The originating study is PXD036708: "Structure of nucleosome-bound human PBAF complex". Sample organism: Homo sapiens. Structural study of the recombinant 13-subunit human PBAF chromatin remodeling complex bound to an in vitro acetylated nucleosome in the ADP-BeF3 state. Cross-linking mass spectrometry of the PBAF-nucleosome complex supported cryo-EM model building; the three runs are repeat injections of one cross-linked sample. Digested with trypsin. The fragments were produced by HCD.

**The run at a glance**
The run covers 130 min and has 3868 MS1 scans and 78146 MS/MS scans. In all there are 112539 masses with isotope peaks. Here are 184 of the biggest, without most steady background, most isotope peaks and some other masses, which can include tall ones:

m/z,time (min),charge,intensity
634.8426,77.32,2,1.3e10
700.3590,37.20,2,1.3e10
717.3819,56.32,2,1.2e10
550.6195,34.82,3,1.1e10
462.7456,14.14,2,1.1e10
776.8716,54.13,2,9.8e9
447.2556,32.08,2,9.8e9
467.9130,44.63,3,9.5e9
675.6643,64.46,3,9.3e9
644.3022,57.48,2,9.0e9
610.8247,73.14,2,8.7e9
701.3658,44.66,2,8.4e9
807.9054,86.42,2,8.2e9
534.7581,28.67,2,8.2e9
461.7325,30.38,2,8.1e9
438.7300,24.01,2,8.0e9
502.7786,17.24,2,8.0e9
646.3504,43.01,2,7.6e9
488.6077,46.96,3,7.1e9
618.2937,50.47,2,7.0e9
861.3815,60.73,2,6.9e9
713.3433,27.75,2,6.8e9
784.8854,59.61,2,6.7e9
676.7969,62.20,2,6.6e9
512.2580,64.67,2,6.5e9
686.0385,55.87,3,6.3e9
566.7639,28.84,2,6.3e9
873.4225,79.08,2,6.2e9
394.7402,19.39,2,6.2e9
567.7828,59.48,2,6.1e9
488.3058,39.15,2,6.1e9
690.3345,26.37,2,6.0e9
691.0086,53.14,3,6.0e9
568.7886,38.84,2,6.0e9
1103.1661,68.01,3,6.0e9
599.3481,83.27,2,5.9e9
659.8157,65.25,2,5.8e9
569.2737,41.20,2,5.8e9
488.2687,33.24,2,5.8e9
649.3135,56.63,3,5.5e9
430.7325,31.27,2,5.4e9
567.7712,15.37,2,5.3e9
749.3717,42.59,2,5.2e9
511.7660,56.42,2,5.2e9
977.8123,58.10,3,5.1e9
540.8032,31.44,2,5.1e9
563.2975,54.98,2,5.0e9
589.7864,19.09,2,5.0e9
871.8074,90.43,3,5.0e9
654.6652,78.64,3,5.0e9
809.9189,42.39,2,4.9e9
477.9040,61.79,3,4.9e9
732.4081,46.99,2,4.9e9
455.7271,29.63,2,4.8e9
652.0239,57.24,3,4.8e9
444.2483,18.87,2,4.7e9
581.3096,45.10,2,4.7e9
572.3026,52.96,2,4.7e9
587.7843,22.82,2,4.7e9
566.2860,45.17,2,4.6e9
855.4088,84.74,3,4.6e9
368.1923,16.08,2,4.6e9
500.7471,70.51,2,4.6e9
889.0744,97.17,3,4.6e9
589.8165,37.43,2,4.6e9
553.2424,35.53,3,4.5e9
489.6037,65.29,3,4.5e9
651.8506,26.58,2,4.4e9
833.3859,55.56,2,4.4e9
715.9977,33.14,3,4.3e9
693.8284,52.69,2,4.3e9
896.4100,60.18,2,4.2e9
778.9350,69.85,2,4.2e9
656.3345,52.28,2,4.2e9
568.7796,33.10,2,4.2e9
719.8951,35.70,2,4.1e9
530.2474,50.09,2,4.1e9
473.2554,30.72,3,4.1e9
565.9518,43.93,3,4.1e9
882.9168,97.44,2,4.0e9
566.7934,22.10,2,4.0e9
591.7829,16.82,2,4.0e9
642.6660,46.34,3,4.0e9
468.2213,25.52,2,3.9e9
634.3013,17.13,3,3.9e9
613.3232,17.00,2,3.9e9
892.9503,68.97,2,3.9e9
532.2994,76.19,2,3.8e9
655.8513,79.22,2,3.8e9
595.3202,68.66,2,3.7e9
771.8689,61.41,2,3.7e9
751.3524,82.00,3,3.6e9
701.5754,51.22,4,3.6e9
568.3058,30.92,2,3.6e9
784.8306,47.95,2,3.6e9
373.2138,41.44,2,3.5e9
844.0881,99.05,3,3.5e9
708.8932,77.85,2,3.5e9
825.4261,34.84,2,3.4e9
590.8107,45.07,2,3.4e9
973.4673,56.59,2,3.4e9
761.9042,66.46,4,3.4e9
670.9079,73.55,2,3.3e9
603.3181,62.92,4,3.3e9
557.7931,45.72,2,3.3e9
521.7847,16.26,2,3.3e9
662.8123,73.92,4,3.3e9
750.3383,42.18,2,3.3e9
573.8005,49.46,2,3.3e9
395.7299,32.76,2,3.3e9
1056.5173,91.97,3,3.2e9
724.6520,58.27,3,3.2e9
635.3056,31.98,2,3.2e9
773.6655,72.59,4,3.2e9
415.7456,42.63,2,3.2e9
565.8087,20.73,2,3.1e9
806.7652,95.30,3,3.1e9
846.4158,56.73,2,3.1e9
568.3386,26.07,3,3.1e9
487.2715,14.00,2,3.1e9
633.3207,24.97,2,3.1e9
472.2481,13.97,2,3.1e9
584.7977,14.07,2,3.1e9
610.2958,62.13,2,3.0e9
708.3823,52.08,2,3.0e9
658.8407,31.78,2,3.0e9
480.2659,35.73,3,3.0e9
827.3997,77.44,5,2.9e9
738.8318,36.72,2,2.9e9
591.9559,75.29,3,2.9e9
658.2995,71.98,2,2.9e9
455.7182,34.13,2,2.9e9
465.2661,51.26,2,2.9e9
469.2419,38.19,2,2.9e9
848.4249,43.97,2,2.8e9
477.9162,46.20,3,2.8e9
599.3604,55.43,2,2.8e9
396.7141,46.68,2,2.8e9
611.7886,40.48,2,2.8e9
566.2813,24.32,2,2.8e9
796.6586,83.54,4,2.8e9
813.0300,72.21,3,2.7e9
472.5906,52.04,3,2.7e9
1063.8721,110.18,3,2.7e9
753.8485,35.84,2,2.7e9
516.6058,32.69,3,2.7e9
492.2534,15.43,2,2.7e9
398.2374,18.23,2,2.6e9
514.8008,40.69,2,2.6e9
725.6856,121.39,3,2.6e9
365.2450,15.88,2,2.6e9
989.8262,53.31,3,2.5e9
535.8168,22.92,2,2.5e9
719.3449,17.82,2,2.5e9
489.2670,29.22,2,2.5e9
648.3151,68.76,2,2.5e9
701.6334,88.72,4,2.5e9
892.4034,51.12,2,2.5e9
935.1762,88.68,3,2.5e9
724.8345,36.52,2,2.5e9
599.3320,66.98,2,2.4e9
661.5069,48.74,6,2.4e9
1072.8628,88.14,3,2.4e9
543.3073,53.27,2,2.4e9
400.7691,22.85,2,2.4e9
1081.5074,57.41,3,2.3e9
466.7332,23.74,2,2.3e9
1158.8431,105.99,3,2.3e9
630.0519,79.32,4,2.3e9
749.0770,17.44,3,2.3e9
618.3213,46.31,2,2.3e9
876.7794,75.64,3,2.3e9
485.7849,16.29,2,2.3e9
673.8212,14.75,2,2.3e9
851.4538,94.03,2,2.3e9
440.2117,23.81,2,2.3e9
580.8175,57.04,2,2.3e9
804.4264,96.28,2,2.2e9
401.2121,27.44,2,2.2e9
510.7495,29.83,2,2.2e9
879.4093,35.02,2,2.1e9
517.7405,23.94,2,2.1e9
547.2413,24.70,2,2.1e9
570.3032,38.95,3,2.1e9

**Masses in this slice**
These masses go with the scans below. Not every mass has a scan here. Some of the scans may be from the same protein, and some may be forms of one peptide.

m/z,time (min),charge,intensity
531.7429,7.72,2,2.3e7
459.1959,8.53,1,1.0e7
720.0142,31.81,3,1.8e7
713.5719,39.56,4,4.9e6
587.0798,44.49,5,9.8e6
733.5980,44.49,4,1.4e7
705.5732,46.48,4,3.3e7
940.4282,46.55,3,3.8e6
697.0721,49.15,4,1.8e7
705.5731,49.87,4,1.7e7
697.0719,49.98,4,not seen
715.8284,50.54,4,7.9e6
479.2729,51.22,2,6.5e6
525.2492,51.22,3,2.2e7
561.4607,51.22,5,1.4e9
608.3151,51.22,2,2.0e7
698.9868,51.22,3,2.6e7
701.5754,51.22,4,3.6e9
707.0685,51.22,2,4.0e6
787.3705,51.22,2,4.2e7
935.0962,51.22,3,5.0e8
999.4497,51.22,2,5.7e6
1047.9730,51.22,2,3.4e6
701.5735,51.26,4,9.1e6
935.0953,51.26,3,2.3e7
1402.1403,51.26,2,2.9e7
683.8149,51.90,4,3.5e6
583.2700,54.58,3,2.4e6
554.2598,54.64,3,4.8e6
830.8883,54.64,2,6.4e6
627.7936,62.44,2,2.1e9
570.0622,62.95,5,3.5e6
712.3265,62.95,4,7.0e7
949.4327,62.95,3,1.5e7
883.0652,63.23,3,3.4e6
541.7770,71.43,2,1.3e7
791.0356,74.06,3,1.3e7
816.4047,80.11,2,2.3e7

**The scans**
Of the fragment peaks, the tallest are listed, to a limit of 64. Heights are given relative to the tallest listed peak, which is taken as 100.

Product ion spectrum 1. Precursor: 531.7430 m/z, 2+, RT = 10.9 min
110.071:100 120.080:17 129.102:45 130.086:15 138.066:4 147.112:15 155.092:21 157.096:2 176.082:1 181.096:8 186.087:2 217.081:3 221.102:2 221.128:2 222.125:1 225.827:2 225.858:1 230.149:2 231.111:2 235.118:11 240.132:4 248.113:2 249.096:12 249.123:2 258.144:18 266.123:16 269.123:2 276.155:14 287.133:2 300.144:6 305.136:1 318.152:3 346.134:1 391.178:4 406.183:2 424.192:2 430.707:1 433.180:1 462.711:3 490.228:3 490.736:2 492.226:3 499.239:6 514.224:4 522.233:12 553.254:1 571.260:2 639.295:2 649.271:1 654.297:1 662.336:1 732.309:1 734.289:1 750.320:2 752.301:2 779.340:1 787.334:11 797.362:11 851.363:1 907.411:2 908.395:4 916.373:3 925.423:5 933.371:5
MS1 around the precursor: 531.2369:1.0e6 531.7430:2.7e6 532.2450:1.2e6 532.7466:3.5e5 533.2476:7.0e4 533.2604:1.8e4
Labelled peaks:
mz,ion
110.071,H immonium
129.102,y1-H2O
258.144,y2-H2O
120.080,F immonium
266.123,b2
130.086,y1-NH3
147.112,y1
276.155,y2
249.096,b2-NH3
797.362,y7
787.334,b7
925.423,y8
908.395,y8-NH3
391.178,y3
492.226,y4
217.081,int(TD)
916.373,b8
424.192,b4
248.113,b2-H2O
269.123,int(QGT-H2O)
406.183,b4-H2O
186.087,int(QG)
907.411,y8-H2O
287.133,int(QGT)
221.128,int(TF-CO)
231.111,int(TF-H2O)
639.295,y5
249.123,int(TF)
571.260,b5
654.297,b6-H2O
305.136,b3-H2O
553.254,b5-H2O
Match: HQGTFTDEK
Chance of being right: 0.99
Competing matches: none in contention
Protein: SWI/SNF complex subunit SMARCC1 (SMARCC1, Q92922)

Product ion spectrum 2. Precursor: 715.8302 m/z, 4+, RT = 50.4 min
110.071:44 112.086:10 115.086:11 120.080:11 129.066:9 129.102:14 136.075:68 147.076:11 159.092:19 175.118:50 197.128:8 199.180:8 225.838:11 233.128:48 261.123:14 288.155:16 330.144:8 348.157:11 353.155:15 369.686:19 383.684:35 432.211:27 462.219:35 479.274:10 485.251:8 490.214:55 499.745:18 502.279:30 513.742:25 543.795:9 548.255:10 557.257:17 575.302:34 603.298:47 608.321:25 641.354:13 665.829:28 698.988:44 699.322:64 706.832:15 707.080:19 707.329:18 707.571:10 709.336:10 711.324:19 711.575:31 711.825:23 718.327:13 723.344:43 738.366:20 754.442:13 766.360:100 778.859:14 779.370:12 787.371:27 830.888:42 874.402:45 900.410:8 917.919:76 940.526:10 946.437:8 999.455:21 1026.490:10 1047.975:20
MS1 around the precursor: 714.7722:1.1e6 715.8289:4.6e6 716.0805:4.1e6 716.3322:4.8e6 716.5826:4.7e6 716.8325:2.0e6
Labelled peaks:
mz,ion
766.360,b6
917.919,y15(2+)
136.075,Y immonium
699.322,y17(3+) isotope
490.214,b4
175.118,y1
233.128,int(YP-CO)
603.298,b5
874.402,y14(2+)
110.071,H immonium
698.988,y17(3+)
723.344,y11(2+)
830.888,y13(2+)
462.219,a4
383.684,b6(2+)
575.302,a5
711.575,p-NH3(4+)
502.279,y4
665.829,y10(2+)
787.371,y12(2+)
432.211,b7(2+)
513.742,b8(2+)
608.321,y9(2+)
711.825,p-NH3(4+) isotope
999.455,y16(2+)
1047.975,y17(2+)
738.366,a6
711.324,p-H2O(4+)
159.092,W immonium
557.257,b9(2+)
353.155,b3
261.123,int(YP)
778.859,y12-NH3(2+)
754.442,y6-NH3
641.354,y5-NH3
348.157,int(PYS)
548.255,b9-H2O(2+)
112.086,R-NH3 immonium
479.274,y7(2+)
129.066,b1
543.795,y8(2+)
485.251,y4-NH3
330.144,int(PYS-H2O)
197.128,int(PV)
Match: [+57.0215]-ASHHIYPYSSSQDDEEWLRPVMR
Chance of being right: 0.80
Competing matches: ASH[+57.0215]HIYPYSSSQDDEEWLRPVMR (prob. 0.05)
Protein: SWI/SNF complex subunit SMARCC1 (SMARCC1, Q92922)

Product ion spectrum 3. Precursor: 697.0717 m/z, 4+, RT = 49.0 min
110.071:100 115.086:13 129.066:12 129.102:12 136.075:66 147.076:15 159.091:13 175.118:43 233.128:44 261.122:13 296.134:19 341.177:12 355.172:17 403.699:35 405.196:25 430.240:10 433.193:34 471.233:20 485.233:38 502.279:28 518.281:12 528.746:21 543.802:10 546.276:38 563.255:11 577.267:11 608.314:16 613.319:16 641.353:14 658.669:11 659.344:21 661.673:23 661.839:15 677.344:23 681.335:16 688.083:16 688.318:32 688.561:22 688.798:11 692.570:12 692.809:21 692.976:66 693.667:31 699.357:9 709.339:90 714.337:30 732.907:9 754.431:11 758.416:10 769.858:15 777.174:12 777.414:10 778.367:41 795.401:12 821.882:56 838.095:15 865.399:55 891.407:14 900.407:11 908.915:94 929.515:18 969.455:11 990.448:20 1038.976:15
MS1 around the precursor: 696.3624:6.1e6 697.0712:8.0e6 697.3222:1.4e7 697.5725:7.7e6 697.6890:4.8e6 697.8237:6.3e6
Labelled peaks:
mz,ion
110.071,H immonium
908.915,y15(2+)
709.339,b6
136.075,Y immonium
821.882,y13(2+)
865.399,y14(2+)
233.128,int(YP-CO)
175.118,y1
778.367,y12(2+)
485.233,b8(2+)
546.276,b5
403.699,b7(2+)
433.193,b4
714.337,y11(2+)
502.279,y4
405.196,a4
692.809,p-NH3(4+)
528.746,b9(2+)
990.448,y16(2+)
296.134,b3
355.172,b6(2+)
608.314,y9(2+)
1038.976,y17(2+)
769.858,y12-NH3(2+)
641.353,y5-NH3
261.122,int(YP)
159.091,W immonium
518.281,a5
692.570,p-H2O(4+)
563.255,b10-H2O(2+)
900.407,y15-NH3(2+)
754.431,y6-NH3
577.267,y14(3+)
969.455,b8
Match: ASHHIYPYSSSQD[-18.0106]DEEWLRPVMR
Chance of being right: 0.45
Competing matches: ASHHIYPYSSSQDD[-18.0106]EEWLRPVMR (prob. 0.45)
Protein: SWI/SNF complex subunit SMARCC1 (SMARCC1, Q92922)

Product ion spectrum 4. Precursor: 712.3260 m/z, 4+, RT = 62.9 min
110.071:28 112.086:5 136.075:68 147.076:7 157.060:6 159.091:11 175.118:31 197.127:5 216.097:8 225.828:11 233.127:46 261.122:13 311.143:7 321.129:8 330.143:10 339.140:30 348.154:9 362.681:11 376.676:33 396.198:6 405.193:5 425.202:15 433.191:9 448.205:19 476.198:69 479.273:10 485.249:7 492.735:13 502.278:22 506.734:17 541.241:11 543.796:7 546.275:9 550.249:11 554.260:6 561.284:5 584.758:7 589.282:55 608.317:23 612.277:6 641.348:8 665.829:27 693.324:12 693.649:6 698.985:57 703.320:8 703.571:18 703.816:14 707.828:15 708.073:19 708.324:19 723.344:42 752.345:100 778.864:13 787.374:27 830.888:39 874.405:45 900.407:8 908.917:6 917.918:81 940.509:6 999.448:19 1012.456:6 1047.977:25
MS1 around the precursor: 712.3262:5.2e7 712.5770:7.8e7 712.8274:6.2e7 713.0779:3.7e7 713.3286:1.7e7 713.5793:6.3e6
Labelled peaks:
mz,ion
752.345,b6
917.918,y15(2+)
476.198,b4
136.075,Y immonium
698.985,y17(3+)
589.282,b5
233.127,int(YP-CO)
874.405,y14(2+)
723.344,y11(2+)
830.888,y13(2+)
376.676,b6(2+)
175.118,y1
339.140,b3
110.071,H immonium
787.374,y12(2+)
665.829,y10(2+)
1047.977,y17(2+)
608.317,y9(2+)
502.278,y4
999.448,y16(2+)
448.205,a4
708.324,p-NH3(4+) isotope
708.073,p-NH3(4+)
506.734,b8(2+)
707.828,p-H2O(4+)
425.202,b7(2+)
261.122,int(YP)
778.864,y12-NH3(2+)
541.241,b9-H2O(2+)
159.091,W immonium
550.249,b9(2+)
479.273,y7(2+)
330.143,int(PYS-H2O)
348.154,int(PYS)
321.129,b3-H2O
641.348,y5-NH3
216.097,int(SQ)
584.758,b10-H2O(2+)
543.796,y8(2+)
485.249,y4-NH3
311.143,a3
554.260,y13(3+)
908.917,y15-H2O(2+)
1012.456,b8
612.277,y15(3+)
940.509,y7-NH3
112.086,R-NH3 immonium
197.127,int(PV)
561.284,a5
Match: [+43.0058]-ASHHIYPYSSSQDDEEWLRPVMR
Chance of being right: 0.90
Competing matches: none in contention
Protein: SWI/SNF complex subunit SMARCC1 (SMARCC1, Q92922)

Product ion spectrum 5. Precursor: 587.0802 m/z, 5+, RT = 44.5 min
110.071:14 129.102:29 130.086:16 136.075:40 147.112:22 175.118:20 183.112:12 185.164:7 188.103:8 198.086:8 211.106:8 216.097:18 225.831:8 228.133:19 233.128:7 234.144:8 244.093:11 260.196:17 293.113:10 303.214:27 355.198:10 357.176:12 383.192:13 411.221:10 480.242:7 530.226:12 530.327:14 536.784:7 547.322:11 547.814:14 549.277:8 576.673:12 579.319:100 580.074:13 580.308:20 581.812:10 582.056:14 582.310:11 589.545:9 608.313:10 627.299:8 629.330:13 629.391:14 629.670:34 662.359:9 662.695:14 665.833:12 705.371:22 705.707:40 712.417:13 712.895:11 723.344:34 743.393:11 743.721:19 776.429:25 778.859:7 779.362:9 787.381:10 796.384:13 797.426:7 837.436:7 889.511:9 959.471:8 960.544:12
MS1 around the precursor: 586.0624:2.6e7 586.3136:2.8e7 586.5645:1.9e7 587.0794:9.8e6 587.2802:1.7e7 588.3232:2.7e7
Relative to scan 4, the neutral mass is about 85.09 Da heavier. The peaks in common include that scan's y1, y9(2+), y10(2+), y11(2+) and y12(2+). Shifted by that mass, divided by the ion's charge: that scan's b6 to 837.436 (b7 here), b8(2+) to 549.277 (b9(2+) here).
Labelled peaks:
mz,ion
136.075,Y immonium
723.344,y11(2+)
175.118,y1
110.071,H immonium
665.833,y10(2+)
183.112,b2-NH3
608.313,y9(2+)
787.381,y12(2+)
779.362,y12-NH3(2+) isotope
627.299,b11-H2O(2+)
549.277,b9(2+)
837.436,b7
778.859,y12-NH3(2+)
Match: KASHHIYPYSSSQDDEEWLRPVMR
Chance of being right: 0.90
Competing matches: none in contention
Protein: SWI/SNF complex subunit SMARCC1 (SMARCC1, Q92922)

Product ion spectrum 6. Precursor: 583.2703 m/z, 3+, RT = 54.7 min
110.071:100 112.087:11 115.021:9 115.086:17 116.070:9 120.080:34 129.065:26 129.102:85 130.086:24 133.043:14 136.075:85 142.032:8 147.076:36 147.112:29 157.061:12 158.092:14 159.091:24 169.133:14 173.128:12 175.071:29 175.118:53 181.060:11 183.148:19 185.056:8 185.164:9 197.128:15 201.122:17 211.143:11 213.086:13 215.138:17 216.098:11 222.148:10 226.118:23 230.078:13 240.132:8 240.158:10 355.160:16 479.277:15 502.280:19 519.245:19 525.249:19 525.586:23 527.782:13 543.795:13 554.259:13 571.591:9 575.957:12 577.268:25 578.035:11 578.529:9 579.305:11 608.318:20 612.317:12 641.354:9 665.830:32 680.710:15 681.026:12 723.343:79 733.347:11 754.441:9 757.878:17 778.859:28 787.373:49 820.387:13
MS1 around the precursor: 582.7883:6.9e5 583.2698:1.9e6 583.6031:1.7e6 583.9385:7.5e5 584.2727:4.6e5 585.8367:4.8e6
Against scan 5, the neutral mass is about 1183.58 Da lighter. Recurring here: scan 5's y1, y9(2+), y10(2+), y11(2+) and y12(2+).
Labelled peaks:
mz,ion
723.343,y11(2+)
175.118,y1
787.373,y12(2+)
147.076,a2
665.830,y10(2+)
175.071,b2
778.859,y12-NH3(2+)
577.268,p-H2O(3+)
159.091,W immonium
525.586,y12(3+) isotope
608.318,y9(2+)
502.280,y4
525.249,y12(3+)
479.277,y7(2+)
158.092,y1-NH3
554.259,y13(3+)
543.795,y8(2+)
157.061,b2-H2O
112.087,R-NH3 immonium
641.354,y5-NH3
754.441,y6-NH3
Match: SSQDDEEWLRPVMR
Chance of being right: 0.99
Competing matches: none in contention
Protein: SWI/SNF complex subunit SMARCC1 (SMARCC1, Q92922)

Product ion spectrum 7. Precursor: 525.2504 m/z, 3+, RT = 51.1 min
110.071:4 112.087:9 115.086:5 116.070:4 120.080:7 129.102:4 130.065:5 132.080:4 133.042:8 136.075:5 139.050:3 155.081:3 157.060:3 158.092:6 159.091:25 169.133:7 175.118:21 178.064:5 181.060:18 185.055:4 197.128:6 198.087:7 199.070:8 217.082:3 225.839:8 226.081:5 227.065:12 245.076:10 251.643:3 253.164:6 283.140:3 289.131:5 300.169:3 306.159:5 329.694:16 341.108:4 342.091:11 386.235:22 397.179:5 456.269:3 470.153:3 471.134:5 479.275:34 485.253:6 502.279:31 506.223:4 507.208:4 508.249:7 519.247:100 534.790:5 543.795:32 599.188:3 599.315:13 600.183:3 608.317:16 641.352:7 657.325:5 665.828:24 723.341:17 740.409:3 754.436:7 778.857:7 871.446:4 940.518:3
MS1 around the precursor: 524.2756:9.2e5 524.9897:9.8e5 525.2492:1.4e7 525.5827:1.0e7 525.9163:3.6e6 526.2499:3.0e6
Compared with scan 6, this peptide measures about 174.06 Da lighter. Recurring here: that scan's y1, y4, y7(2+), y8(2+), y9(2+), y10(2+) and y11(2+).
Labelled peaks:
mz,ion
519.247,p-H2O(3+)
479.275,y7(2+)
543.795,y8(2+)
502.279,y4
159.091,W immonium
665.828,y10(2+)
386.235,y6(2+)
175.118,y1
723.341,y11(2+)
608.317,y9(2+)
329.694,y5(2+)
599.315,y9-H2O(2+)
227.065,b2-NH3
342.091,b3-NH3
245.076,int(DE)
112.087,R-NH3 immonium
754.436,y6-NH3
169.133,int(PV-CO)
641.352,y5-NH3
197.128,int(PV)
158.092,y1-NH3
485.253,y4-NH3
289.131,y2-NH3
226.081,b2-H2O
471.134,b4-NH3
306.159,y2
534.790,y8-H2O(2+)
341.108,b3-H2O
251.643,y4(2+)
300.169,int(WL)
940.518,y7-NH3
456.269,int(WLR)
217.082,int(DE-CO)
470.153,b4-H2O
600.183,b5-NH3
599.188,b5-H2O
Match: QDDEEWLRPVMR
Chance of being right: 0.99
Competing matches: none in contention
Protein: SWI/SNF complex subunit SMARCC1 (SMARCC1, Q92922)

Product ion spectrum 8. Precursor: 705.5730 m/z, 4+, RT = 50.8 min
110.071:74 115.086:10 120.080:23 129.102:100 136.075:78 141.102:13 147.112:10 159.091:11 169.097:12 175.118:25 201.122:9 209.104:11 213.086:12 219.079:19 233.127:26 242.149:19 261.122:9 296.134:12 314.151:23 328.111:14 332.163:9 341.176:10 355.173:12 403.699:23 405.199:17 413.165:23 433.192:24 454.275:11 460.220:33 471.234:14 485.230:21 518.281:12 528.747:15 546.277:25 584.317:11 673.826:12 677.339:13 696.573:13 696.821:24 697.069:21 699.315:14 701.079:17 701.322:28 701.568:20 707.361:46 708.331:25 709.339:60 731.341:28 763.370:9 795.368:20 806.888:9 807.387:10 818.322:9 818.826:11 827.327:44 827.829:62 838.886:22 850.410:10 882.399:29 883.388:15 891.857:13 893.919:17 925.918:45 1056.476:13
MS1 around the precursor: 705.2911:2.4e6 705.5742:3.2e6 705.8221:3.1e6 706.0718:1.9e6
Labelled peaks:
mz,ion
136.075,Y immonium
110.071,H immonium
709.339,b6
925.918,y15(2+)
882.399,y14(2+)
731.341,y11(2+)
701.322,p-NH3(4+)
233.127,int(YP-CO)
546.277,b5
175.118,y1
433.192,b4
403.699,b7(2+)
838.886,y13(2+)
485.230,b8(2+)
795.368,y12(2+)
701.568,p-NH3(4+) isotope
893.919,y15-CH4SO(2+)
405.199,a4
528.747,b9(2+)
1056.476,b9
355.173,b6(2+)
296.134,b3
518.281,a5
673.826,y10(2+)
454.275,y4-CH4SO
159.091,W immonium
807.387,y13-CH4SO(2+) isotope
261.122,int(YP)
763.370,y12-CH4SO(2+)
806.888,y13-CH4SO(2+)
Match: ASHHIYPYSSSQDDEEWLRPVM[+15.9949]R
Chance of being right: 0.99
Competing matches: none in contention
Protein: SWI/SNF complex subunit SMARCC1 (SMARCC1, Q92922)

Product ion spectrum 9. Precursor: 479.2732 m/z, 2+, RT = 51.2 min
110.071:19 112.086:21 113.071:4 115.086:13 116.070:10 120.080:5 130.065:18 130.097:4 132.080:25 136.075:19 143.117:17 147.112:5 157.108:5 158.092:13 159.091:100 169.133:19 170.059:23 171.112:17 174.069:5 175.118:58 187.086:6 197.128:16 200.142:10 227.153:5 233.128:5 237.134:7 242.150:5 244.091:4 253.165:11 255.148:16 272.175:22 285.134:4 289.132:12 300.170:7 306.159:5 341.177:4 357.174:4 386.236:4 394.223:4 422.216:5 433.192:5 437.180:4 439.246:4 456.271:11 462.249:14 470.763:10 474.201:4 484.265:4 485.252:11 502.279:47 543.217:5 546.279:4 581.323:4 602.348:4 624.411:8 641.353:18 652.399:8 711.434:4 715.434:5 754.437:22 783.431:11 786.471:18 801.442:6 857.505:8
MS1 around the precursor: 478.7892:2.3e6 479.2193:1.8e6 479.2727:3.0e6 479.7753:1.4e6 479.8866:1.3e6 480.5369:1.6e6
Compared with scan 7, this peptide measures about 616.20 Da lighter. The two peak together, so the shorter may have broken off the longer in the ion source. Recurring here: scan 7's y1, y2, y4 and y6(2+).
Labelled peaks:
mz,ion
159.091,W immonium
175.118,y1
502.279,y4
272.175,a2
754.437,y6-NH3
112.086,R-NH3 immonium
169.133,int(PV-CO)
641.353,y5-NH3
197.128,int(PV)
158.092,y1-NH3
289.132,y2-NH3
456.271,b3
485.252,y4-NH3
783.431,b6
470.763,p-NH3(2+)
300.170,b2
157.108,y1-H2O
306.159,y2
439.246,b3-NH3
386.236,y6(2+)
484.265,y4-H2O
Match: WLRPVMR
Chance of being right: 0.98
Competing matches: none in contention
Protein: SWI/SNF complex subunit SMARCC1 (SMARCC1, Q92922)

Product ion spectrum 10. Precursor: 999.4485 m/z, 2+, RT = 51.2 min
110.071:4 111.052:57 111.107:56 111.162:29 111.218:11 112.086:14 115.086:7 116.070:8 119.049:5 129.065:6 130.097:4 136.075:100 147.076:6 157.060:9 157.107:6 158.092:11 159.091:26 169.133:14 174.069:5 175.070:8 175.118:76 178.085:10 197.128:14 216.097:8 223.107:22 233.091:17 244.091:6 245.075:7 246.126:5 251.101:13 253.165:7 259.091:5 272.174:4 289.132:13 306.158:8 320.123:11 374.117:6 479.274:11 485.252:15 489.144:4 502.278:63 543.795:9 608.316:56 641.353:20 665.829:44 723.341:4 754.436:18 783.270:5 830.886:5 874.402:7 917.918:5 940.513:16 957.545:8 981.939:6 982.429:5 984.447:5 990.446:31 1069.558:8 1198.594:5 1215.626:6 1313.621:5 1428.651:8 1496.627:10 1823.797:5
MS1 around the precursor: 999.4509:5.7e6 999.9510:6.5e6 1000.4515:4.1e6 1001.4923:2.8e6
Against scan 6, this peptide measures about 250.09 Da heavier. Recurring here: scan 6's y1, y4, y8(2+), y9(2+), y10(2+) and y11(2+).
Labelled peaks:
mz,ion
136.075,Y immonium
175.118,y1
502.278,y4
608.316,y9(2+)
665.829,y10(2+)
990.446,p-H2O(2+)
159.091,W immonium
223.107,a2
641.353,y5-NH3
754.436,y6-NH3
233.091,b2-H2O
940.513,y7-NH3
485.252,y4-NH3
112.086,R-NH3 immonium
197.128,int(PV)
169.133,int(PV-CO)
251.101,b2
289.132,y2-NH3
320.123,b3-H2O
158.092,y1-NH3
1496.627,b12
157.060,int(SS-H2O)
543.795,y8(2+)
175.070,int(SS)
216.097,int(SQ)
1069.558,y8-NH3
306.158,y2
1428.651,y11-NH3
957.545,y7
874.402,y14(2+)
245.075,int(DE)
147.076,int(SS-CO)
244.091,int(QD)
1215.626,y9
374.117,int(DEE)
157.107,y1-H2O
1198.594,y9-NH3
1823.797,b15
783.270,b7
259.091,int(EE)
1313.621,y10-NH3
917.918,y15(2+)
830.886,y13(2+)
723.341,y11(2+)
489.144,int(DDEE)
Match: YSSSQDDEEWLRPVMR
Chance of being right: 0.99
Competing matches: none in contention
Protein: SWI/SNF complex subunit SMARCC1 (SMARCC1, Q92922)

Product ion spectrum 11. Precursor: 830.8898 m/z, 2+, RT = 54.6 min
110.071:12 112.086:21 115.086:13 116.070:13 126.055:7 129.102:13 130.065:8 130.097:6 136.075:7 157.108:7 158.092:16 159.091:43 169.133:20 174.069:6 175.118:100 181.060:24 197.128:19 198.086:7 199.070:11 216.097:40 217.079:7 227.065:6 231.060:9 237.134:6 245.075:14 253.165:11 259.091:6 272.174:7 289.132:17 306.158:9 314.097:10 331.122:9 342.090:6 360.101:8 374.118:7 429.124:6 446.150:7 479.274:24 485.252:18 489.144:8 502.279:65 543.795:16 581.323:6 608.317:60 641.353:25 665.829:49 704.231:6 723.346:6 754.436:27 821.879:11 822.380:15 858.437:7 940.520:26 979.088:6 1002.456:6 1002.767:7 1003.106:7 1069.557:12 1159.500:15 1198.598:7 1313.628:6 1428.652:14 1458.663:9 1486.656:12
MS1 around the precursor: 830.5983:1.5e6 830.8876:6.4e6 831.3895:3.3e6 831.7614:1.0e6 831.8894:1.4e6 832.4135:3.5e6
Compared with scan 6, this peptide measures about 87.02 Da lighter. Recurring here: scan 6's y1, y4, y7(2+), y8(2+), y9(2+), y10(2+) and y11(2+).
Labelled peaks:
mz,ion
175.118,y1
502.279,y4
608.317,y9(2+)
665.829,y10(2+)
159.091,W immonium
216.097,b2
754.436,y6-NH3
940.520,y7-NH3
641.353,y5-NH3
479.274,y7(2+)
112.086,R-NH3 immonium
169.133,int(PV-CO)
197.128,int(PV)
485.252,y4-NH3
289.132,y2-NH3
158.092,y1-NH3
543.795,y8(2+)
1159.500,b9
822.380,p-NH3(2+)
245.075,int(DE)
1428.652,y11-NH3
1069.557,y8-NH3
1486.656,b12
199.070,b2-NH3
821.879,p-H2O(2+)
314.097,b3-NH3
331.122,b3
1458.663,a12
306.158,y2
231.060,int(DD)
489.144,int(DDEE)
360.101,int(DDE)
374.118,int(DEE)
198.086,b2-H2O
157.108,y1-H2O
217.079,int(DE-CO)
446.150,b4
1198.598,y9-NH3
723.346,y11(2+)
227.065,int(DE-H2O)
704.231,b6
342.090,int(DDE-H2O)
259.091,int(EE)
429.124,b4-NH3
1313.628,y10-NH3
Match: SQDDEEWLRPVMR
Chance of being right: 0.99
Competing matches: none in contention
Protein: SWI/SNF complex subunit SMARCC1 (SMARCC1, Q92922)

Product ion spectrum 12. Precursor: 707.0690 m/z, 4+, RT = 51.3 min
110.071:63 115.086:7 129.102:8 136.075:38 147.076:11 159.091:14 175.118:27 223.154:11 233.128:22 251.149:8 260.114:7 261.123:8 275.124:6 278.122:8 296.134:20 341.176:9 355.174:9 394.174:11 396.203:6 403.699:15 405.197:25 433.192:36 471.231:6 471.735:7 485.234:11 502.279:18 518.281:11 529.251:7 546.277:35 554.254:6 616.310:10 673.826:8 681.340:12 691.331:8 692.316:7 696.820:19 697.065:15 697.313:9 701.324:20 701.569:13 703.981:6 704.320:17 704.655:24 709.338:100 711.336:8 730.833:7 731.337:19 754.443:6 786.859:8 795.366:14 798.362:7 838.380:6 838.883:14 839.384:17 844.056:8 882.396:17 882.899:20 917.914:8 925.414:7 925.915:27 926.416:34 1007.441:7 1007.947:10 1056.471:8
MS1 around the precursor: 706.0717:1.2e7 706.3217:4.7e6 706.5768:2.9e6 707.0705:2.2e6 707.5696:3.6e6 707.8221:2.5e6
Labelled peaks:
mz,ion
709.338,b6
110.071,H immonium
136.075,Y immonium
433.192,b4
546.277,b5
175.118,y1
405.197,a4
233.128,int(YP-CO)
296.134,b3
502.279,y4
403.699,b7(2+)
159.091,W immonium
681.340,a6
485.234,b8(2+)
223.154,int(HI-CO)
518.281,a5
355.174,b6(2+)
844.056,y20(3+)
261.123,int(YP)
278.122,b3-H2O
251.149,int(HI)
691.331,b6-H2O
798.362,y12(2+)
275.124,int(HH)
754.443,y6-NH3
Match: ASHHIYPYSSSQDDEEWLRPVMR and a sodium ion in place of a proton (+21.982 Da), position not fixed by the fragments
Chance of being right: 0.40
Competing matches: none in contention
Protein: SWI/SNF complex subunit SMARCC1 (SMARCC1, Q92922), if the peptide is right

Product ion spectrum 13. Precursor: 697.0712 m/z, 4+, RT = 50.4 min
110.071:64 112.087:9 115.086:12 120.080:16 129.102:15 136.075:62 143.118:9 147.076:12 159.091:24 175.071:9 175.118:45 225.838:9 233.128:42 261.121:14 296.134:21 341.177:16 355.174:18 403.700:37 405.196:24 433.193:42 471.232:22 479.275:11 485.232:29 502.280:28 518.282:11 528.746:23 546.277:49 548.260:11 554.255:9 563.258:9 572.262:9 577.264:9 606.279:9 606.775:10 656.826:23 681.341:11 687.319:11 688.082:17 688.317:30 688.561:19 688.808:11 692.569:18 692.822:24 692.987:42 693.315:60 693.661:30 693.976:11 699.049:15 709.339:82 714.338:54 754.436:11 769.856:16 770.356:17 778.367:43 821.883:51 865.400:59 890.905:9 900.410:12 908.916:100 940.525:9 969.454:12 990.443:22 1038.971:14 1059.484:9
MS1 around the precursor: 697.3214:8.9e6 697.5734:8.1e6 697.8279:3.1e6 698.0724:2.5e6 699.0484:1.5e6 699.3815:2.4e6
Labelled peaks:
mz,ion
908.916,y15(2+)
709.339,b6
110.071,H immonium
136.075,Y immonium
693.315,y17(3+) isotope
865.400,y14(2+)
714.338,y11(2+)
821.883,y13(2+)
546.277,b5
175.118,y1
778.367,y12(2+)
692.987,y17(3+)
233.128,int(YP-CO)
433.193,b4
403.700,b7(2+)
485.232,b8(2+)
502.280,y4
159.091,W immonium
692.822,p-NH3(4+)
405.196,a4
656.826,y10(2+)
528.746,b9(2+)
990.443,y16(2+)
296.134,b3
692.569,p-H2O(4+)
355.174,b6(2+)
770.356,y12-NH3(2+) isotope
769.856,y12-NH3(2+)
1038.971,y17(2+)
261.121,int(YP)
900.410,y15-NH3(2+)
969.454,b8
147.076,int(SS-CO)
754.436,y6-NH3
479.275,y7(2+)
681.341,a6
548.260,y13(3+)
518.282,a5
606.775,b11-H2O(2+)
112.087,R-NH3 immonium
563.258,b10-H2O(2+)
175.071,int(SS)
577.264,y14(3+)
606.279,y15(3+)
572.262,b10(2+)
Match: ASHHIYPYSSSQDD[-18.0106]EEWLRPVMR
Chance of being right: 0.45
Competing matches: ASHHIYPYSSSQDDEE[-18.0106]WLRPVMR (prob. 0.20); ASHHIYPYSSSQDDE[-18.0106]EWLRPVMR (prob. 0.20)
Protein: SWI/SNF complex subunit SMARCC1 (SMARCC1, Q92922)

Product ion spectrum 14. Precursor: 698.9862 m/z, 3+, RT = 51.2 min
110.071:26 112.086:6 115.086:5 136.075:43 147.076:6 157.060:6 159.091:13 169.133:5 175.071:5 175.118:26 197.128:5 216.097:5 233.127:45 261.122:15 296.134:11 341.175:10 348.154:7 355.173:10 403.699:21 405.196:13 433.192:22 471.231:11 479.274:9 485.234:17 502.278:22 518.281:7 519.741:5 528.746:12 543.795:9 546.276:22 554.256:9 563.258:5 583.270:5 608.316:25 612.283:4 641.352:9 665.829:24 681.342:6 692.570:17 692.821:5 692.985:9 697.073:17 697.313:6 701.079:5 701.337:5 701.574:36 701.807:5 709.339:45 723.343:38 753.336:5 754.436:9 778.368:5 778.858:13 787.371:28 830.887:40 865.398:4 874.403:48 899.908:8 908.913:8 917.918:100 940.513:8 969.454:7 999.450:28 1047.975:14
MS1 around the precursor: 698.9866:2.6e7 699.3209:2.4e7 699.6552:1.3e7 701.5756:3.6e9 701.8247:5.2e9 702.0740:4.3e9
Relative to scan 10, the neutral mass is about 97.05 Da heavier. The two peak together, so the shorter may have broken off the longer in the ion source. Recurring here: scan 10's y4, y8(2+), y9(2+), y10(2+), y11(2+), y13(2+), y14(2+) and y15(2+). Moved by the same mass: scan 10's b2 to 348.154 (b3 here).
Labelled peaks:
mz,ion
917.918,y15(2+)
874.403,y14(2+)
233.127,a2
136.075,Y immonium
830.887,y13(2+)
723.343,y11(2+)
999.450,y16(2+)
787.371,y12(2+)
175.118,y1
608.316,y9(2+)
665.829,y10(2+)
502.278,y4
261.122,b2
1047.975,p(2+)
159.091,W immonium
778.858,y12-NH3(2+)
692.985,p-H2O(3+)
479.274,y7(2+)
754.436,y6-NH3
543.795,y8(2+)
641.352,y5-NH3
908.913,y15-H2O(2+)
940.513,y7-NH3
348.154,b3
147.076,int(SS-CO)
112.086,R-NH3 immonium
157.060,int(SS-H2O)
169.133,int(PV-CO)
197.128,int(PV)
583.270,y14(3+)
175.071,int(SS)
216.097,int(SQ)
778.368,y12-H2O(2+)
612.283,y15(3+)
865.398,y14-H2O(2+)
Match: PYSSSQDDEEWLRPVMR
Chance of being right: 0.99
Competing matches: none in contention
Protein: SWI/SNF complex subunit SMARCC1 (SMARCC1, Q92922)

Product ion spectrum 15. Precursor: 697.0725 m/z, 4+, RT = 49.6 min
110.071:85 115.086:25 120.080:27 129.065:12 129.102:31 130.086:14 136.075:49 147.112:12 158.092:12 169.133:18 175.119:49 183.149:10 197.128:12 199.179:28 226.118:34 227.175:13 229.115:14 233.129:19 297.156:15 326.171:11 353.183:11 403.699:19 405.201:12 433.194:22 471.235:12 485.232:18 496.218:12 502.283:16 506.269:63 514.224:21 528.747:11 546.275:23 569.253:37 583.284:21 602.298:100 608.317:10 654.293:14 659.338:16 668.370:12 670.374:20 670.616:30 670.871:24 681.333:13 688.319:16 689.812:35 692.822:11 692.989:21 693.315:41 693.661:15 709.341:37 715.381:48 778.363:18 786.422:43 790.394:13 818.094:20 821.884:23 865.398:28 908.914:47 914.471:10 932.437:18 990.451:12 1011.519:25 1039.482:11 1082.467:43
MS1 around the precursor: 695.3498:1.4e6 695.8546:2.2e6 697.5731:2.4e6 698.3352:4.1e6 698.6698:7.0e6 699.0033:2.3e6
Labelled peaks:
mz,ion
110.071,H immonium
136.075,Y immonium
175.119,y1
908.914,y15(2+)
709.341,b6
865.398,y14(2+)
821.884,y13(2+)
546.275,b5
433.194,b4
692.989,y17(3+)
403.699,b7(2+)
778.363,y12(2+)
485.232,b8(2+)
502.283,y4
405.201,a4
990.451,y16(2+)
158.092,y1-NH3
692.822,p-NH3(4+)
528.747,b9(2+)
608.317,y9(2+)
Match: ASHHIYPYSSSQD[-18.0106]DEEWLRPVMR
Chance of being right: 0.40
Competing matches: ASHHIYPYSSSQDD[-18.0106]EEWLRPVMR (prob. 0.40); ASHHIYPYSSS[-18.0106]QDDEEWLRPVMR (prob. 0.10)
Protein: SWI/SNF complex subunit SMARCC1 (SMARCC1, Q92922)

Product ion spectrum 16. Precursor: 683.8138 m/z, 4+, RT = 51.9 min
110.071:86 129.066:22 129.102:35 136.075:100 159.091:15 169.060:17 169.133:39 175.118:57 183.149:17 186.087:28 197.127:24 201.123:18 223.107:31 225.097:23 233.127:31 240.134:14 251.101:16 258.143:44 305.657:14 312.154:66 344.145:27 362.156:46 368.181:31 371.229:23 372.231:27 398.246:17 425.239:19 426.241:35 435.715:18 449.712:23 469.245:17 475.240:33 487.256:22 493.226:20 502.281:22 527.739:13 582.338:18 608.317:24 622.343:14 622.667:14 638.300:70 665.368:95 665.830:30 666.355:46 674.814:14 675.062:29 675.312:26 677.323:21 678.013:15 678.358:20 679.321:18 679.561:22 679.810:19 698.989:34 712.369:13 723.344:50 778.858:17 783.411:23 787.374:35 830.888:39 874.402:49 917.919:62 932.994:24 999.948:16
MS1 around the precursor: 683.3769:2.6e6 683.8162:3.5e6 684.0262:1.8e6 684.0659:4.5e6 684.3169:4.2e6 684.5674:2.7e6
Relative to scan 5, this peptide measures about 199.14 Da lighter. Shared peaks include scan 5's y1, y9(2+), y10(2+), y11(2+) and y12(2+). Moved by the same mass, divided by the ion's charge: that scan's b7 to 638.300 (b5 here), b9(2+) to 449.712 (b7(2+) here).
Labelled peaks:
mz,ion
136.075,Y immonium
110.071,H immonium
638.300,b5
917.919,y15(2+)
175.118,y1
723.344,y11(2+)
874.402,y14(2+)
362.156,b3
169.133,int(PV-CO)
830.888,y13(2+)
787.374,y12(2+)
698.989,y17(3+)
475.240,b4
368.181,b6(2+)
223.107,int(YS-CO)
665.830,y10(2+)
344.145,b3-H2O
197.127,int(PV)
608.317,y9(2+)
225.097,b2
449.712,b7(2+)
502.281,y4
679.561,p-NH3(4+)
493.226,b8(2+)
679.810,p-NH3(4+) isotope
778.858,y12-NH3(2+)
251.101,int(YS)
159.091,W immonium
527.739,b9-H2O(2+)
Match: SHHIYPYSSSQDDEEWLRPVMR
Chance of being right: 0.99
Competing matches: none in contention
Protein: SWI/SNF complex subunit SMARCC1 (SMARCC1, Q92922)

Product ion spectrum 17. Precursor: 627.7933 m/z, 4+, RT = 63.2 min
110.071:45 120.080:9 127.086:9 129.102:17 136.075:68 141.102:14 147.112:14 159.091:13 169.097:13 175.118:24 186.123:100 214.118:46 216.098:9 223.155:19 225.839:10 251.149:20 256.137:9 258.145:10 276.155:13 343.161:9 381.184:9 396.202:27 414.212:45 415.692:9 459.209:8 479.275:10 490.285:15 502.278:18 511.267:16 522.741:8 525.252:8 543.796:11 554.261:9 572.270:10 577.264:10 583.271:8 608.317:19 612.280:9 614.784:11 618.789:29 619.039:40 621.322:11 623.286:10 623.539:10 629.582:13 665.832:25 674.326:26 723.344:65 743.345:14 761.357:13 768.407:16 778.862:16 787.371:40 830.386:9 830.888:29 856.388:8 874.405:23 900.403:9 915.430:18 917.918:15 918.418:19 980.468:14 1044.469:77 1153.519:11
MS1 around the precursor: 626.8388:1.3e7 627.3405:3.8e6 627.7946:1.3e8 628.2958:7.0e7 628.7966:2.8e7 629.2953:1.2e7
Compared with scan 16, this peptide measures about 224.08 Da lighter. Recurring here: that scan's y4, y9(2+), y10(2+), y11(2+), y12(2+), y13(2+), y14(2+) and y15(2+). Moved by the same mass, divided by the ion's charge: that scan's b5 to 414.212 (b3 here), b6(2+) to 256.137 (b4(2+) here), b8(2+) to 381.184 (b6(2+) here).
Labelled peaks:
mz,ion
136.075,Y immonium
723.344,y11(2+)
414.212,b3
110.071,H immonium
787.371,y12(2+)
830.888,y13(2+)
396.202,b3-H2O
674.326,b5
665.832,y10(2+)
175.118,y1
874.405,y14(2+)
251.149,b2
223.155,a2
918.418,y15(2+) isotope
608.317,y9(2+)
502.278,y4
511.267,b4
778.862,y12-NH3(2+)
917.918,y15(2+)
743.345,b6-H2O
761.357,b6
159.091,W immonium
543.796,y8(2+)
479.275,y7(2+)
623.539,p-NH3(4+)
623.286,p-H2O(4+)
554.261,y13(3+)
830.386,b7-H2O
216.098,int(SQ)
381.184,b6(2+)
612.280,y15(3+)
415.692,b7-H2O(2+)
256.137,b4(2+)
583.271,y14(3+)
459.209,b8-H2O(2+)
525.252,y12(3+)
Match: HIYPYSSSQDDEEWLRPVMR
Chance of being right: 0.99
Competing matches: none in contention
Protein: SWI/SNF complex subunit SMARCC1 (SMARCC1, Q92922)

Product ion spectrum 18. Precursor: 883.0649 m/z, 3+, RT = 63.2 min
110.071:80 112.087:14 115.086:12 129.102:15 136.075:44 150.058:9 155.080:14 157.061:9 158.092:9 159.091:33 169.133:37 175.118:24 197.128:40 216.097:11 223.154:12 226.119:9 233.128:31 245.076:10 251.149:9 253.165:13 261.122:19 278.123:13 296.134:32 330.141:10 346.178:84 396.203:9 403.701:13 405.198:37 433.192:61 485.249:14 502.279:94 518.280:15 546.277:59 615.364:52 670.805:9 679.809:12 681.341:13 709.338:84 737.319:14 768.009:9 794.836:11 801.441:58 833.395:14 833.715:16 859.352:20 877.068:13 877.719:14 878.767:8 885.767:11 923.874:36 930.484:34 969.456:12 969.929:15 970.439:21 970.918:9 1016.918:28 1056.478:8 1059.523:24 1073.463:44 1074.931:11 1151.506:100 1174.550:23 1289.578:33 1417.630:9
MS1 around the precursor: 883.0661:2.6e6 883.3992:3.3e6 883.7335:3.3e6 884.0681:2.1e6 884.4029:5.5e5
Relative to scan 8, this peptide measures about 172.09 Da lighter. Recurring here: scan 8's b3, b4, b5, b6, b7(2+) and b9.
Labelled peaks:
mz,ion
1151.506,b19(2+)
502.279,y4
709.338,b6
346.178,y3
110.071,H immonium
433.192,b4
546.277,b5
801.441,y6
615.364,y5
1073.463,b18(2+)
136.075,Y immonium
197.128,int(PV)
405.198,a4
169.133,int(PV-CO)
923.874,b16(2+)
930.484,y7
1289.578,y10
159.091,W immonium
296.134,b3
233.128,int(YP-CO)
1016.918,b17(2+)
1059.523,y8
1174.550,y9
970.439,y16(2+) isotope
859.352,b15(2+)
261.122,int(YP)
969.929,y16(2+)
518.280,a5
737.319,b13(2+)
112.087,R-NH3 immonium
485.249,y4-NH3
403.701,b7(2+)
681.341,a6
877.068,p-H2O(3+)
278.123,b3-H2O
223.154,int(HI-CO)
679.809,b12(2+)
969.456,b8
794.836,b14(2+)
216.097,int(SQ)
245.076,int(DE)
150.058,y1
1417.630,y11
670.805,b12-H2O(2+)
251.149,int(HI)
1056.478,b9
Match: ASHHIYPYSSSQDDEEWLRPVM
Chance of being right: 0.99
Competing matches: none in contention
Protein: SWI/SNF complex subunit SMARCC1 (SMARCC1, Q92922)

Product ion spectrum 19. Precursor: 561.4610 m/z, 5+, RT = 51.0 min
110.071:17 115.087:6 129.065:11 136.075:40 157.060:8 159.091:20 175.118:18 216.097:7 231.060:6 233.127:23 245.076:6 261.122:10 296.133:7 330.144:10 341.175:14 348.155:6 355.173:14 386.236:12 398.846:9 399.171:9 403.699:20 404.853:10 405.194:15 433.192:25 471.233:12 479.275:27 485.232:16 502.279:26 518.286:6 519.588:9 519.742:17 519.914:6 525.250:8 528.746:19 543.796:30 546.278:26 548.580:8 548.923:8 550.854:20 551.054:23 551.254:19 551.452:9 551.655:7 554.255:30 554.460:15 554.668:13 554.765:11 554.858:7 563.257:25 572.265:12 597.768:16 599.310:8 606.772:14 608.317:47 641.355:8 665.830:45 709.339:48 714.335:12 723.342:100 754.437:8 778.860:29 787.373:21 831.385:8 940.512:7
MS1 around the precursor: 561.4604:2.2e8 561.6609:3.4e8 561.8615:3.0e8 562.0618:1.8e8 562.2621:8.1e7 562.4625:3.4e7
Compared with scan 8, this peptide measures about 15.99 Da lighter. Shared peaks include scan 8's b4, b5, b6, b6(2+), b7(2+), b8(2+), b9(2+) and y1. Moved by the same mass, divided by the ion's charge: that scan's y10(2+) to 665.830, y11(2+) to 723.342, y12(2+) to 787.373.
Labelled peaks:
mz,ion
723.342,y11(2+)
709.339,b6
608.317,y9(2+)
665.830,y10(2+)
136.075,Y immonium
543.796,y8(2+)
778.860,y12-NH3(2+)
479.275,y7(2+)
546.278,b5
502.279,y4
433.192,b4
563.257,b10-H2O(2+)
233.127,int(YP-CO)
787.373,y12(2+)
159.091,W immonium
403.699,b7(2+)
528.746,b9(2+)
175.118,y1
110.071,H immonium
519.742,b9-H2O(2+)
485.232,b8(2+)
355.173,b6(2+)
606.772,b11-H2O(2+)
572.265,b10(2+)
386.236,y6(2+)
714.335,y11-H2O(2+)
330.144,int(PYS-H2O)
261.122,int(YP)
641.355,y5-NH3
525.250,y12(3+)
599.310,y9-H2O(2+)
754.437,y6-NH3
296.133,b3
216.097,int(SQ)
940.512,y7-NH3
348.155,int(PYS)
245.076,int(DE)
231.060,int(DD)
Match: ASHHIYPYSSSQDDEEWLRPVMR
Chance of being right: 0.99
Competing matches: none in contention
Protein: SWI/SNF complex subunit SMARCC1 (SMARCC1, Q92922)

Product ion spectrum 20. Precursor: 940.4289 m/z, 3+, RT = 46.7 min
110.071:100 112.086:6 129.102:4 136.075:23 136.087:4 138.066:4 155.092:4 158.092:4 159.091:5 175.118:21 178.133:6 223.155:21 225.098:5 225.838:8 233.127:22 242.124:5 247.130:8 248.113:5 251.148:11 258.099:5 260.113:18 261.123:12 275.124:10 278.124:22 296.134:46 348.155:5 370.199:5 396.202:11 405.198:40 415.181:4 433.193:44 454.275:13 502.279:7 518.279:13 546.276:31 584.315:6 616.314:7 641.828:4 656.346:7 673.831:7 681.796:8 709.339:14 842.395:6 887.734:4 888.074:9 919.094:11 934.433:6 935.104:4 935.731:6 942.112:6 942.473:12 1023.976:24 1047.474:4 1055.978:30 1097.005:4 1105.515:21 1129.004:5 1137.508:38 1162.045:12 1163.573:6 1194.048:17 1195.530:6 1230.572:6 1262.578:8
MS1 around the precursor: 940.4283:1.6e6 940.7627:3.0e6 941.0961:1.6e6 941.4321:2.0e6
The same neutral mass as scan 8, at another charge, but 4 min earlier. Shared peaks include scan 8's b3, b4, b5, b6, y1 and y10(2+).
Labelled peaks:
mz,ion
110.071,H immonium
296.134,b3
433.193,b4
405.198,a4
1137.508,y18(2+)
546.276,b5
1055.978,y17(2+)
1023.976,y17-CH4SO(2+)
136.075,Y immonium
233.127,int(YP-CO)
278.124,b3-H2O
223.155,int(HI-CO)
1105.515,y18-CH4SO(2+)
175.118,y1
1194.048,y19(2+)
709.339,b6
454.275,y4-CH4SO
518.279,y4
1162.045,y19-CH4SO(2+)
261.123,int(YP)
251.148,int(HI)
919.094,p-CH4SO(3+)
275.124,int(HH)
1262.578,y20(2+)
247.130,int(HH-CO)
616.314,y9(2+)
673.831,y10(2+)
1230.572,y20-CH4SO(2+)
112.086,R-NH3 immonium
584.315,y9-CH4SO(2+)
934.433,p-H2O(3+)
159.091,W immonium
225.098,int(SH)
348.155,int(PYS)
158.092,y1-NH3
415.181,b4-H2O
641.828,y10-CH4SO(2+)
Match: ASHHIYPYSSSQDDEEWLRPVM[+15.9949]R
Chance of being right: 0.85
Competing matches: none in contention
Protein: SWI/SNF complex subunit SMARCC1 (SMARCC1, Q92922)

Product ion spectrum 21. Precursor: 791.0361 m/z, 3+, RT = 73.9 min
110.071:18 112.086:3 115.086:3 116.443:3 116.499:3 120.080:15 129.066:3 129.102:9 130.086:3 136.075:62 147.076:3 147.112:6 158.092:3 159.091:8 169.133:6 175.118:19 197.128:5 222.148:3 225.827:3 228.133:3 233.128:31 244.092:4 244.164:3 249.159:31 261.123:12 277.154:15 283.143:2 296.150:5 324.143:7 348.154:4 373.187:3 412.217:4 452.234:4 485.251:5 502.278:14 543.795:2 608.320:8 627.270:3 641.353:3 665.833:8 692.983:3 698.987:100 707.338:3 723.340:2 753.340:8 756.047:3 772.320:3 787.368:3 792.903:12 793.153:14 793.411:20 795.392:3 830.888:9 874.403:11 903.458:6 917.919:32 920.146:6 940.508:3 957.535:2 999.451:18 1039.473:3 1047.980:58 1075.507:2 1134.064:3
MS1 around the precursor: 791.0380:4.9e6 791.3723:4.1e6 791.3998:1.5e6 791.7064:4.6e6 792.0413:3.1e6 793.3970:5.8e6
Against scan 17, the neutral mass is about 137.06 Da lighter. Shared peaks include scan 17's y8(2+), y9(2+), y10(2+), y11(2+), y12(2+), y13(2+), y14(2+) and y15(2+). Moved by the same mass: scan 17's b3 to 277.154 (b2 here).
Labelled peaks:
mz,ion
698.987,y17(3+)
136.075,Y immonium
1047.980,y17(2+)
917.919,y15(2+)
249.159,a2
233.128,int(YP-CO)
175.118,y1
999.451,y16(2+)
277.154,b2
502.278,y4
261.123,int(YP)
874.403,y14(2+)
830.888,y13(2+)
608.320,y9(2+)
753.340,y18(3+)
159.091,W immonium
665.833,y10(2+)
169.133,int(PV-CO)
197.128,int(PV)
485.251,y4-NH3
244.092,int(QD)
348.154,int(PYS)
787.368,y12(2+)
158.092,y1-NH3
641.353,y5-NH3
940.508,y7-NH3
112.086,R-NH3 immonium
543.795,y8(2+)
957.535,y7
723.340,y11(2+)
Match: IYPYSSSQDDEEWLRPVMR
Chance of being right: 0.99
Competing matches: none in contention
Protein: SWI/SNF complex subunit SMARCC1 (SMARCC1, Q92922)

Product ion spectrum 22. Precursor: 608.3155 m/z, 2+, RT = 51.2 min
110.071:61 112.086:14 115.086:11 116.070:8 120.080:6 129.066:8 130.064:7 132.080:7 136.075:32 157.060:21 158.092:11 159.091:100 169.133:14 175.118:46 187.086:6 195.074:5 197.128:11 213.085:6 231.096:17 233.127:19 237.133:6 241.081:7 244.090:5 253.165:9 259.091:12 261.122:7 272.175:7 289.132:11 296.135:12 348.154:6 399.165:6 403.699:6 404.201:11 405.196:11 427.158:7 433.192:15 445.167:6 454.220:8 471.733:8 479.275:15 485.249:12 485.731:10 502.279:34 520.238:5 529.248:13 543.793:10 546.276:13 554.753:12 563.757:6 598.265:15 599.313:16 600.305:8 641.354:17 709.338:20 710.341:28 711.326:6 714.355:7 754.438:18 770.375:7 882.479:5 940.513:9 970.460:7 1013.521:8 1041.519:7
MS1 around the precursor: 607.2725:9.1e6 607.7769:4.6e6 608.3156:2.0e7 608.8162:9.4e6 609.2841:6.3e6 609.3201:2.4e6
Against scan 9, the neutral mass is about 258.08 Da heavier. The two peak together, so the shorter may have broken off the longer in the ion source. The peaks in common include scan 9's y1 and y4. Moved by the same mass: scan 9's b3 to 714.355 (b5 here), b6 to 1041.519 (b8 here).
Labelled peaks:
mz,ion
159.091,W immonium
175.118,y1
502.279,y4
754.438,y6-NH3
641.354,y5-NH3
231.096,a2
599.313,p-H2O(2+)
479.275,y7(2+)
112.086,R-NH3 immonium
169.133,int(PV-CO)
485.249,y4-NH3
259.091,b2
197.128,int(PV)
158.092,y1-NH3
289.132,y2-NH3
543.793,y8(2+)
940.513,y7-NH3
1013.521,a8
427.158,b3-H2O
714.355,b5
1041.519,b8
241.081,b2-H2O
445.167,b3
Match: EEWLRPVMR
Chance of being right: 0.99
Competing matches: none in contention
Protein: SWI/SNF complex subunit SMARCC1 (SMARCC1, Q92922)

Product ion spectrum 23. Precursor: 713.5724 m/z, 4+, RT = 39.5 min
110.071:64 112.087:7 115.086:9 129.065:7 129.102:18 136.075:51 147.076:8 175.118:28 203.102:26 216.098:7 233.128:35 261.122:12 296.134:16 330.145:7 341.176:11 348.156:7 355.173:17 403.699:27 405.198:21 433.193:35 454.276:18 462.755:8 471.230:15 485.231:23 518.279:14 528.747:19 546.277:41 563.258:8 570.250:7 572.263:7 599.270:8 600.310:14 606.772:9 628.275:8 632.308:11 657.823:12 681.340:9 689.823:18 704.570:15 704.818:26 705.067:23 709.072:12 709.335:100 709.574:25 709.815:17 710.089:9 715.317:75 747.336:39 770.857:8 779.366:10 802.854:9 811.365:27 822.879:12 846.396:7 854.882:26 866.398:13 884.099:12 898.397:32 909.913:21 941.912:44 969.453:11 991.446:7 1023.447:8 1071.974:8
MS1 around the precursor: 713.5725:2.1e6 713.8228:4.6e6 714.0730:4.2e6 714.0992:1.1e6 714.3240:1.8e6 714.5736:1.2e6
Against scan 20, the neutral mass is about 32.00 Da heavier. Shared peaks include scan 20's b3, b4, b5, b6, y1 and y4. Shifted by that mass, divided by the ion's charge: that scan's y9(2+) to 632.308, y10(2+) to 689.823, y17(2+) to 1071.974.
Labelled peaks:
mz,ion
709.335,b6
110.071,H immonium
136.075,Y immonium
941.912,y15(2+)
546.277,b5
747.336,y11(2+)
233.128,int(YP-CO)
433.193,b4
898.397,y14(2+)
175.118,y1
403.699,b7(2+)
811.365,y12(2+)
854.882,y13(2+)
485.231,b8(2+)
405.198,a4
909.913,y15-CH4SO(2+)
528.747,b9(2+)
454.276,y4-CH4SO
689.823,y10(2+)
355.173,b6(2+)
296.134,b3
518.279,y4
600.310,y9-CH4SO(2+)
866.398,y14-CH4SO(2+)
657.823,y10-CH4SO(2+)
822.879,y13-CH4SO(2+)
709.072,p-H2O(4+)
261.122,int(YP)
969.453,b8
632.308,y9(2+)
779.366,y12-CH4SO(2+)
606.772,b11-H2O(2+)
681.340,a6
802.854,y12-NH3(2+)
599.270,y14(3+)
563.258,b10-H2O(2+)
1071.974,y17(2+)
1023.447,y16(2+)
628.275,y15(3+)
216.098,int(SQ)
112.087,R-NH3 immonium
570.250,y13(3+)
991.446,y16-CH4SO(2+)
330.145,int(PYS-H2O)
348.156,int(PYS)
572.263,b10(2+)
Match: ASHHIYPYSSSQDDEEW[+31.9898]LRPVM[+15.9949]R
Chance of being right: 0.80
Competing matches: none in contention
Protein: SWI/SNF complex subunit SMARCC1 (SMARCC1, Q92922), if the peptide is right

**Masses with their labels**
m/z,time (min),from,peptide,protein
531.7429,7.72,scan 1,HQGTFTDEK,SMARCC1
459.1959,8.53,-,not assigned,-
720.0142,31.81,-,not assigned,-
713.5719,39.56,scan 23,ASHHIYPYSSSQDDEEW[+31.9898]LRPVM[+15.9949]R (uncertain),"SMARCC1, if the peptide is right"
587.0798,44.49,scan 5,KASHHIYPYSSSQDDEEWLRPVMR,SMARCC1
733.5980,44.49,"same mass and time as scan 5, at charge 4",KASHHIYPYSSSQDDEEWLRPVMR,SMARCC1
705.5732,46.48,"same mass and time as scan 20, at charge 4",ASHHIYPYSSSQDDEEWLRPVM[+15.9949]R,SMARCC1
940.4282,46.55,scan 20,ASHHIYPYSSSQDDEEWLRPVM[+15.9949]R,SMARCC1
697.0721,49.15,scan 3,ASHHIYPYSSSQD[-18.0106]DEEWLRPVMR (site uncertain),SMARCC1
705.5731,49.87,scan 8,ASHHIYPYSSSQDDEEWLRPVM[+15.9949]R,SMARCC1
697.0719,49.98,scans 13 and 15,ASHHIYPYSSSQDD[-18.0106]EEWLRPVMR (site uncertain),SMARCC1
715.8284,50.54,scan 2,[+57.0215]-ASHHIYPYSSSQDDEEWLRPVMR (site uncertain),SMARCC1
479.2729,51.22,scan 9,WLRPVMR,SMARCC1
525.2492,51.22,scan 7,QDDEEWLRPVMR,SMARCC1
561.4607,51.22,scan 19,ASHHIYPYSSSQDDEEWLRPVMR,SMARCC1
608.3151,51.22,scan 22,EEWLRPVMR,SMARCC1
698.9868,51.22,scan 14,PYSSSQDDEEWLRPVMR,SMARCC1
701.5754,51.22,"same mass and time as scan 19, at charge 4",ASHHIYPYSSSQDDEEWLRPVMR,SMARCC1
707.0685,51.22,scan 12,ASHHIYPYSSSQDDEEWLRPVMR + a sodium ion in place of a proton (+21.982 Da) (site open) (only a guess),"SMARCC1, if the peptide is right"
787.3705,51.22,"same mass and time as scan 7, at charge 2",QDDEEWLRPVMR,SMARCC1
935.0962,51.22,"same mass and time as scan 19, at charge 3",ASHHIYPYSSSQDDEEWLRPVMR,SMARCC1
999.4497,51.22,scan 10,YSSSQDDEEWLRPVMR,SMARCC1
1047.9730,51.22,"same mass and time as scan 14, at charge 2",PYSSSQDDEEWLRPVMR,SMARCC1
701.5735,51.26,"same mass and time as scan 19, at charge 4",ASHHIYPYSSSQDDEEWLRPVMR,SMARCC1
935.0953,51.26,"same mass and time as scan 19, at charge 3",ASHHIYPYSSSQDDEEWLRPVMR,SMARCC1
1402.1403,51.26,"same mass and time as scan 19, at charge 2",ASHHIYPYSSSQDDEEWLRPVMR,SMARCC1
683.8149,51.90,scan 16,SHHIYPYSSSQDDEEWLRPVMR,SMARCC1
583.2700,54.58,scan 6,SSQDDEEWLRPVMR,SMARCC1
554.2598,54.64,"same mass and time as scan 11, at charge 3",SQDDEEWLRPVMR,SMARCC1
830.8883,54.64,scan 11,SQDDEEWLRPVMR,SMARCC1
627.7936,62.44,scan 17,HIYPYSSSQDDEEWLRPVMR,SMARCC1
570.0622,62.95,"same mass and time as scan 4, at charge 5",[+43.0058]-ASHHIYPYSSSQDDEEWLRPVMR,SMARCC1
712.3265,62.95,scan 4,[+43.0058]-ASHHIYPYSSSQDDEEWLRPVMR,SMARCC1
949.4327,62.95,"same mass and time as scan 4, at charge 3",[+43.0058]-ASHHIYPYSSSQDDEEWLRPVMR,SMARCC1
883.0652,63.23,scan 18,ASHHIYPYSSSQDDEEWLRPVM,SMARCC1
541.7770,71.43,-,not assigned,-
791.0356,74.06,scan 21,IYPYSSSQDDEEWLRPVMR,SMARCC1
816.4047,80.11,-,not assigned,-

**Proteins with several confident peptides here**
- Scans 1, 2, 3, 4, 5, 6, 7, 8, 9, 10, 11, 13, 14, 15, 16, 17, 18, 19, 20, 21 and 22: 14 peptides of SWI/SNF complex subunit SMARCC1 (SMARCC1, Q92922). These scans cover residues 191-199 and 201-224 of its 1105 residues. Scans 12 and 23 may belong here too.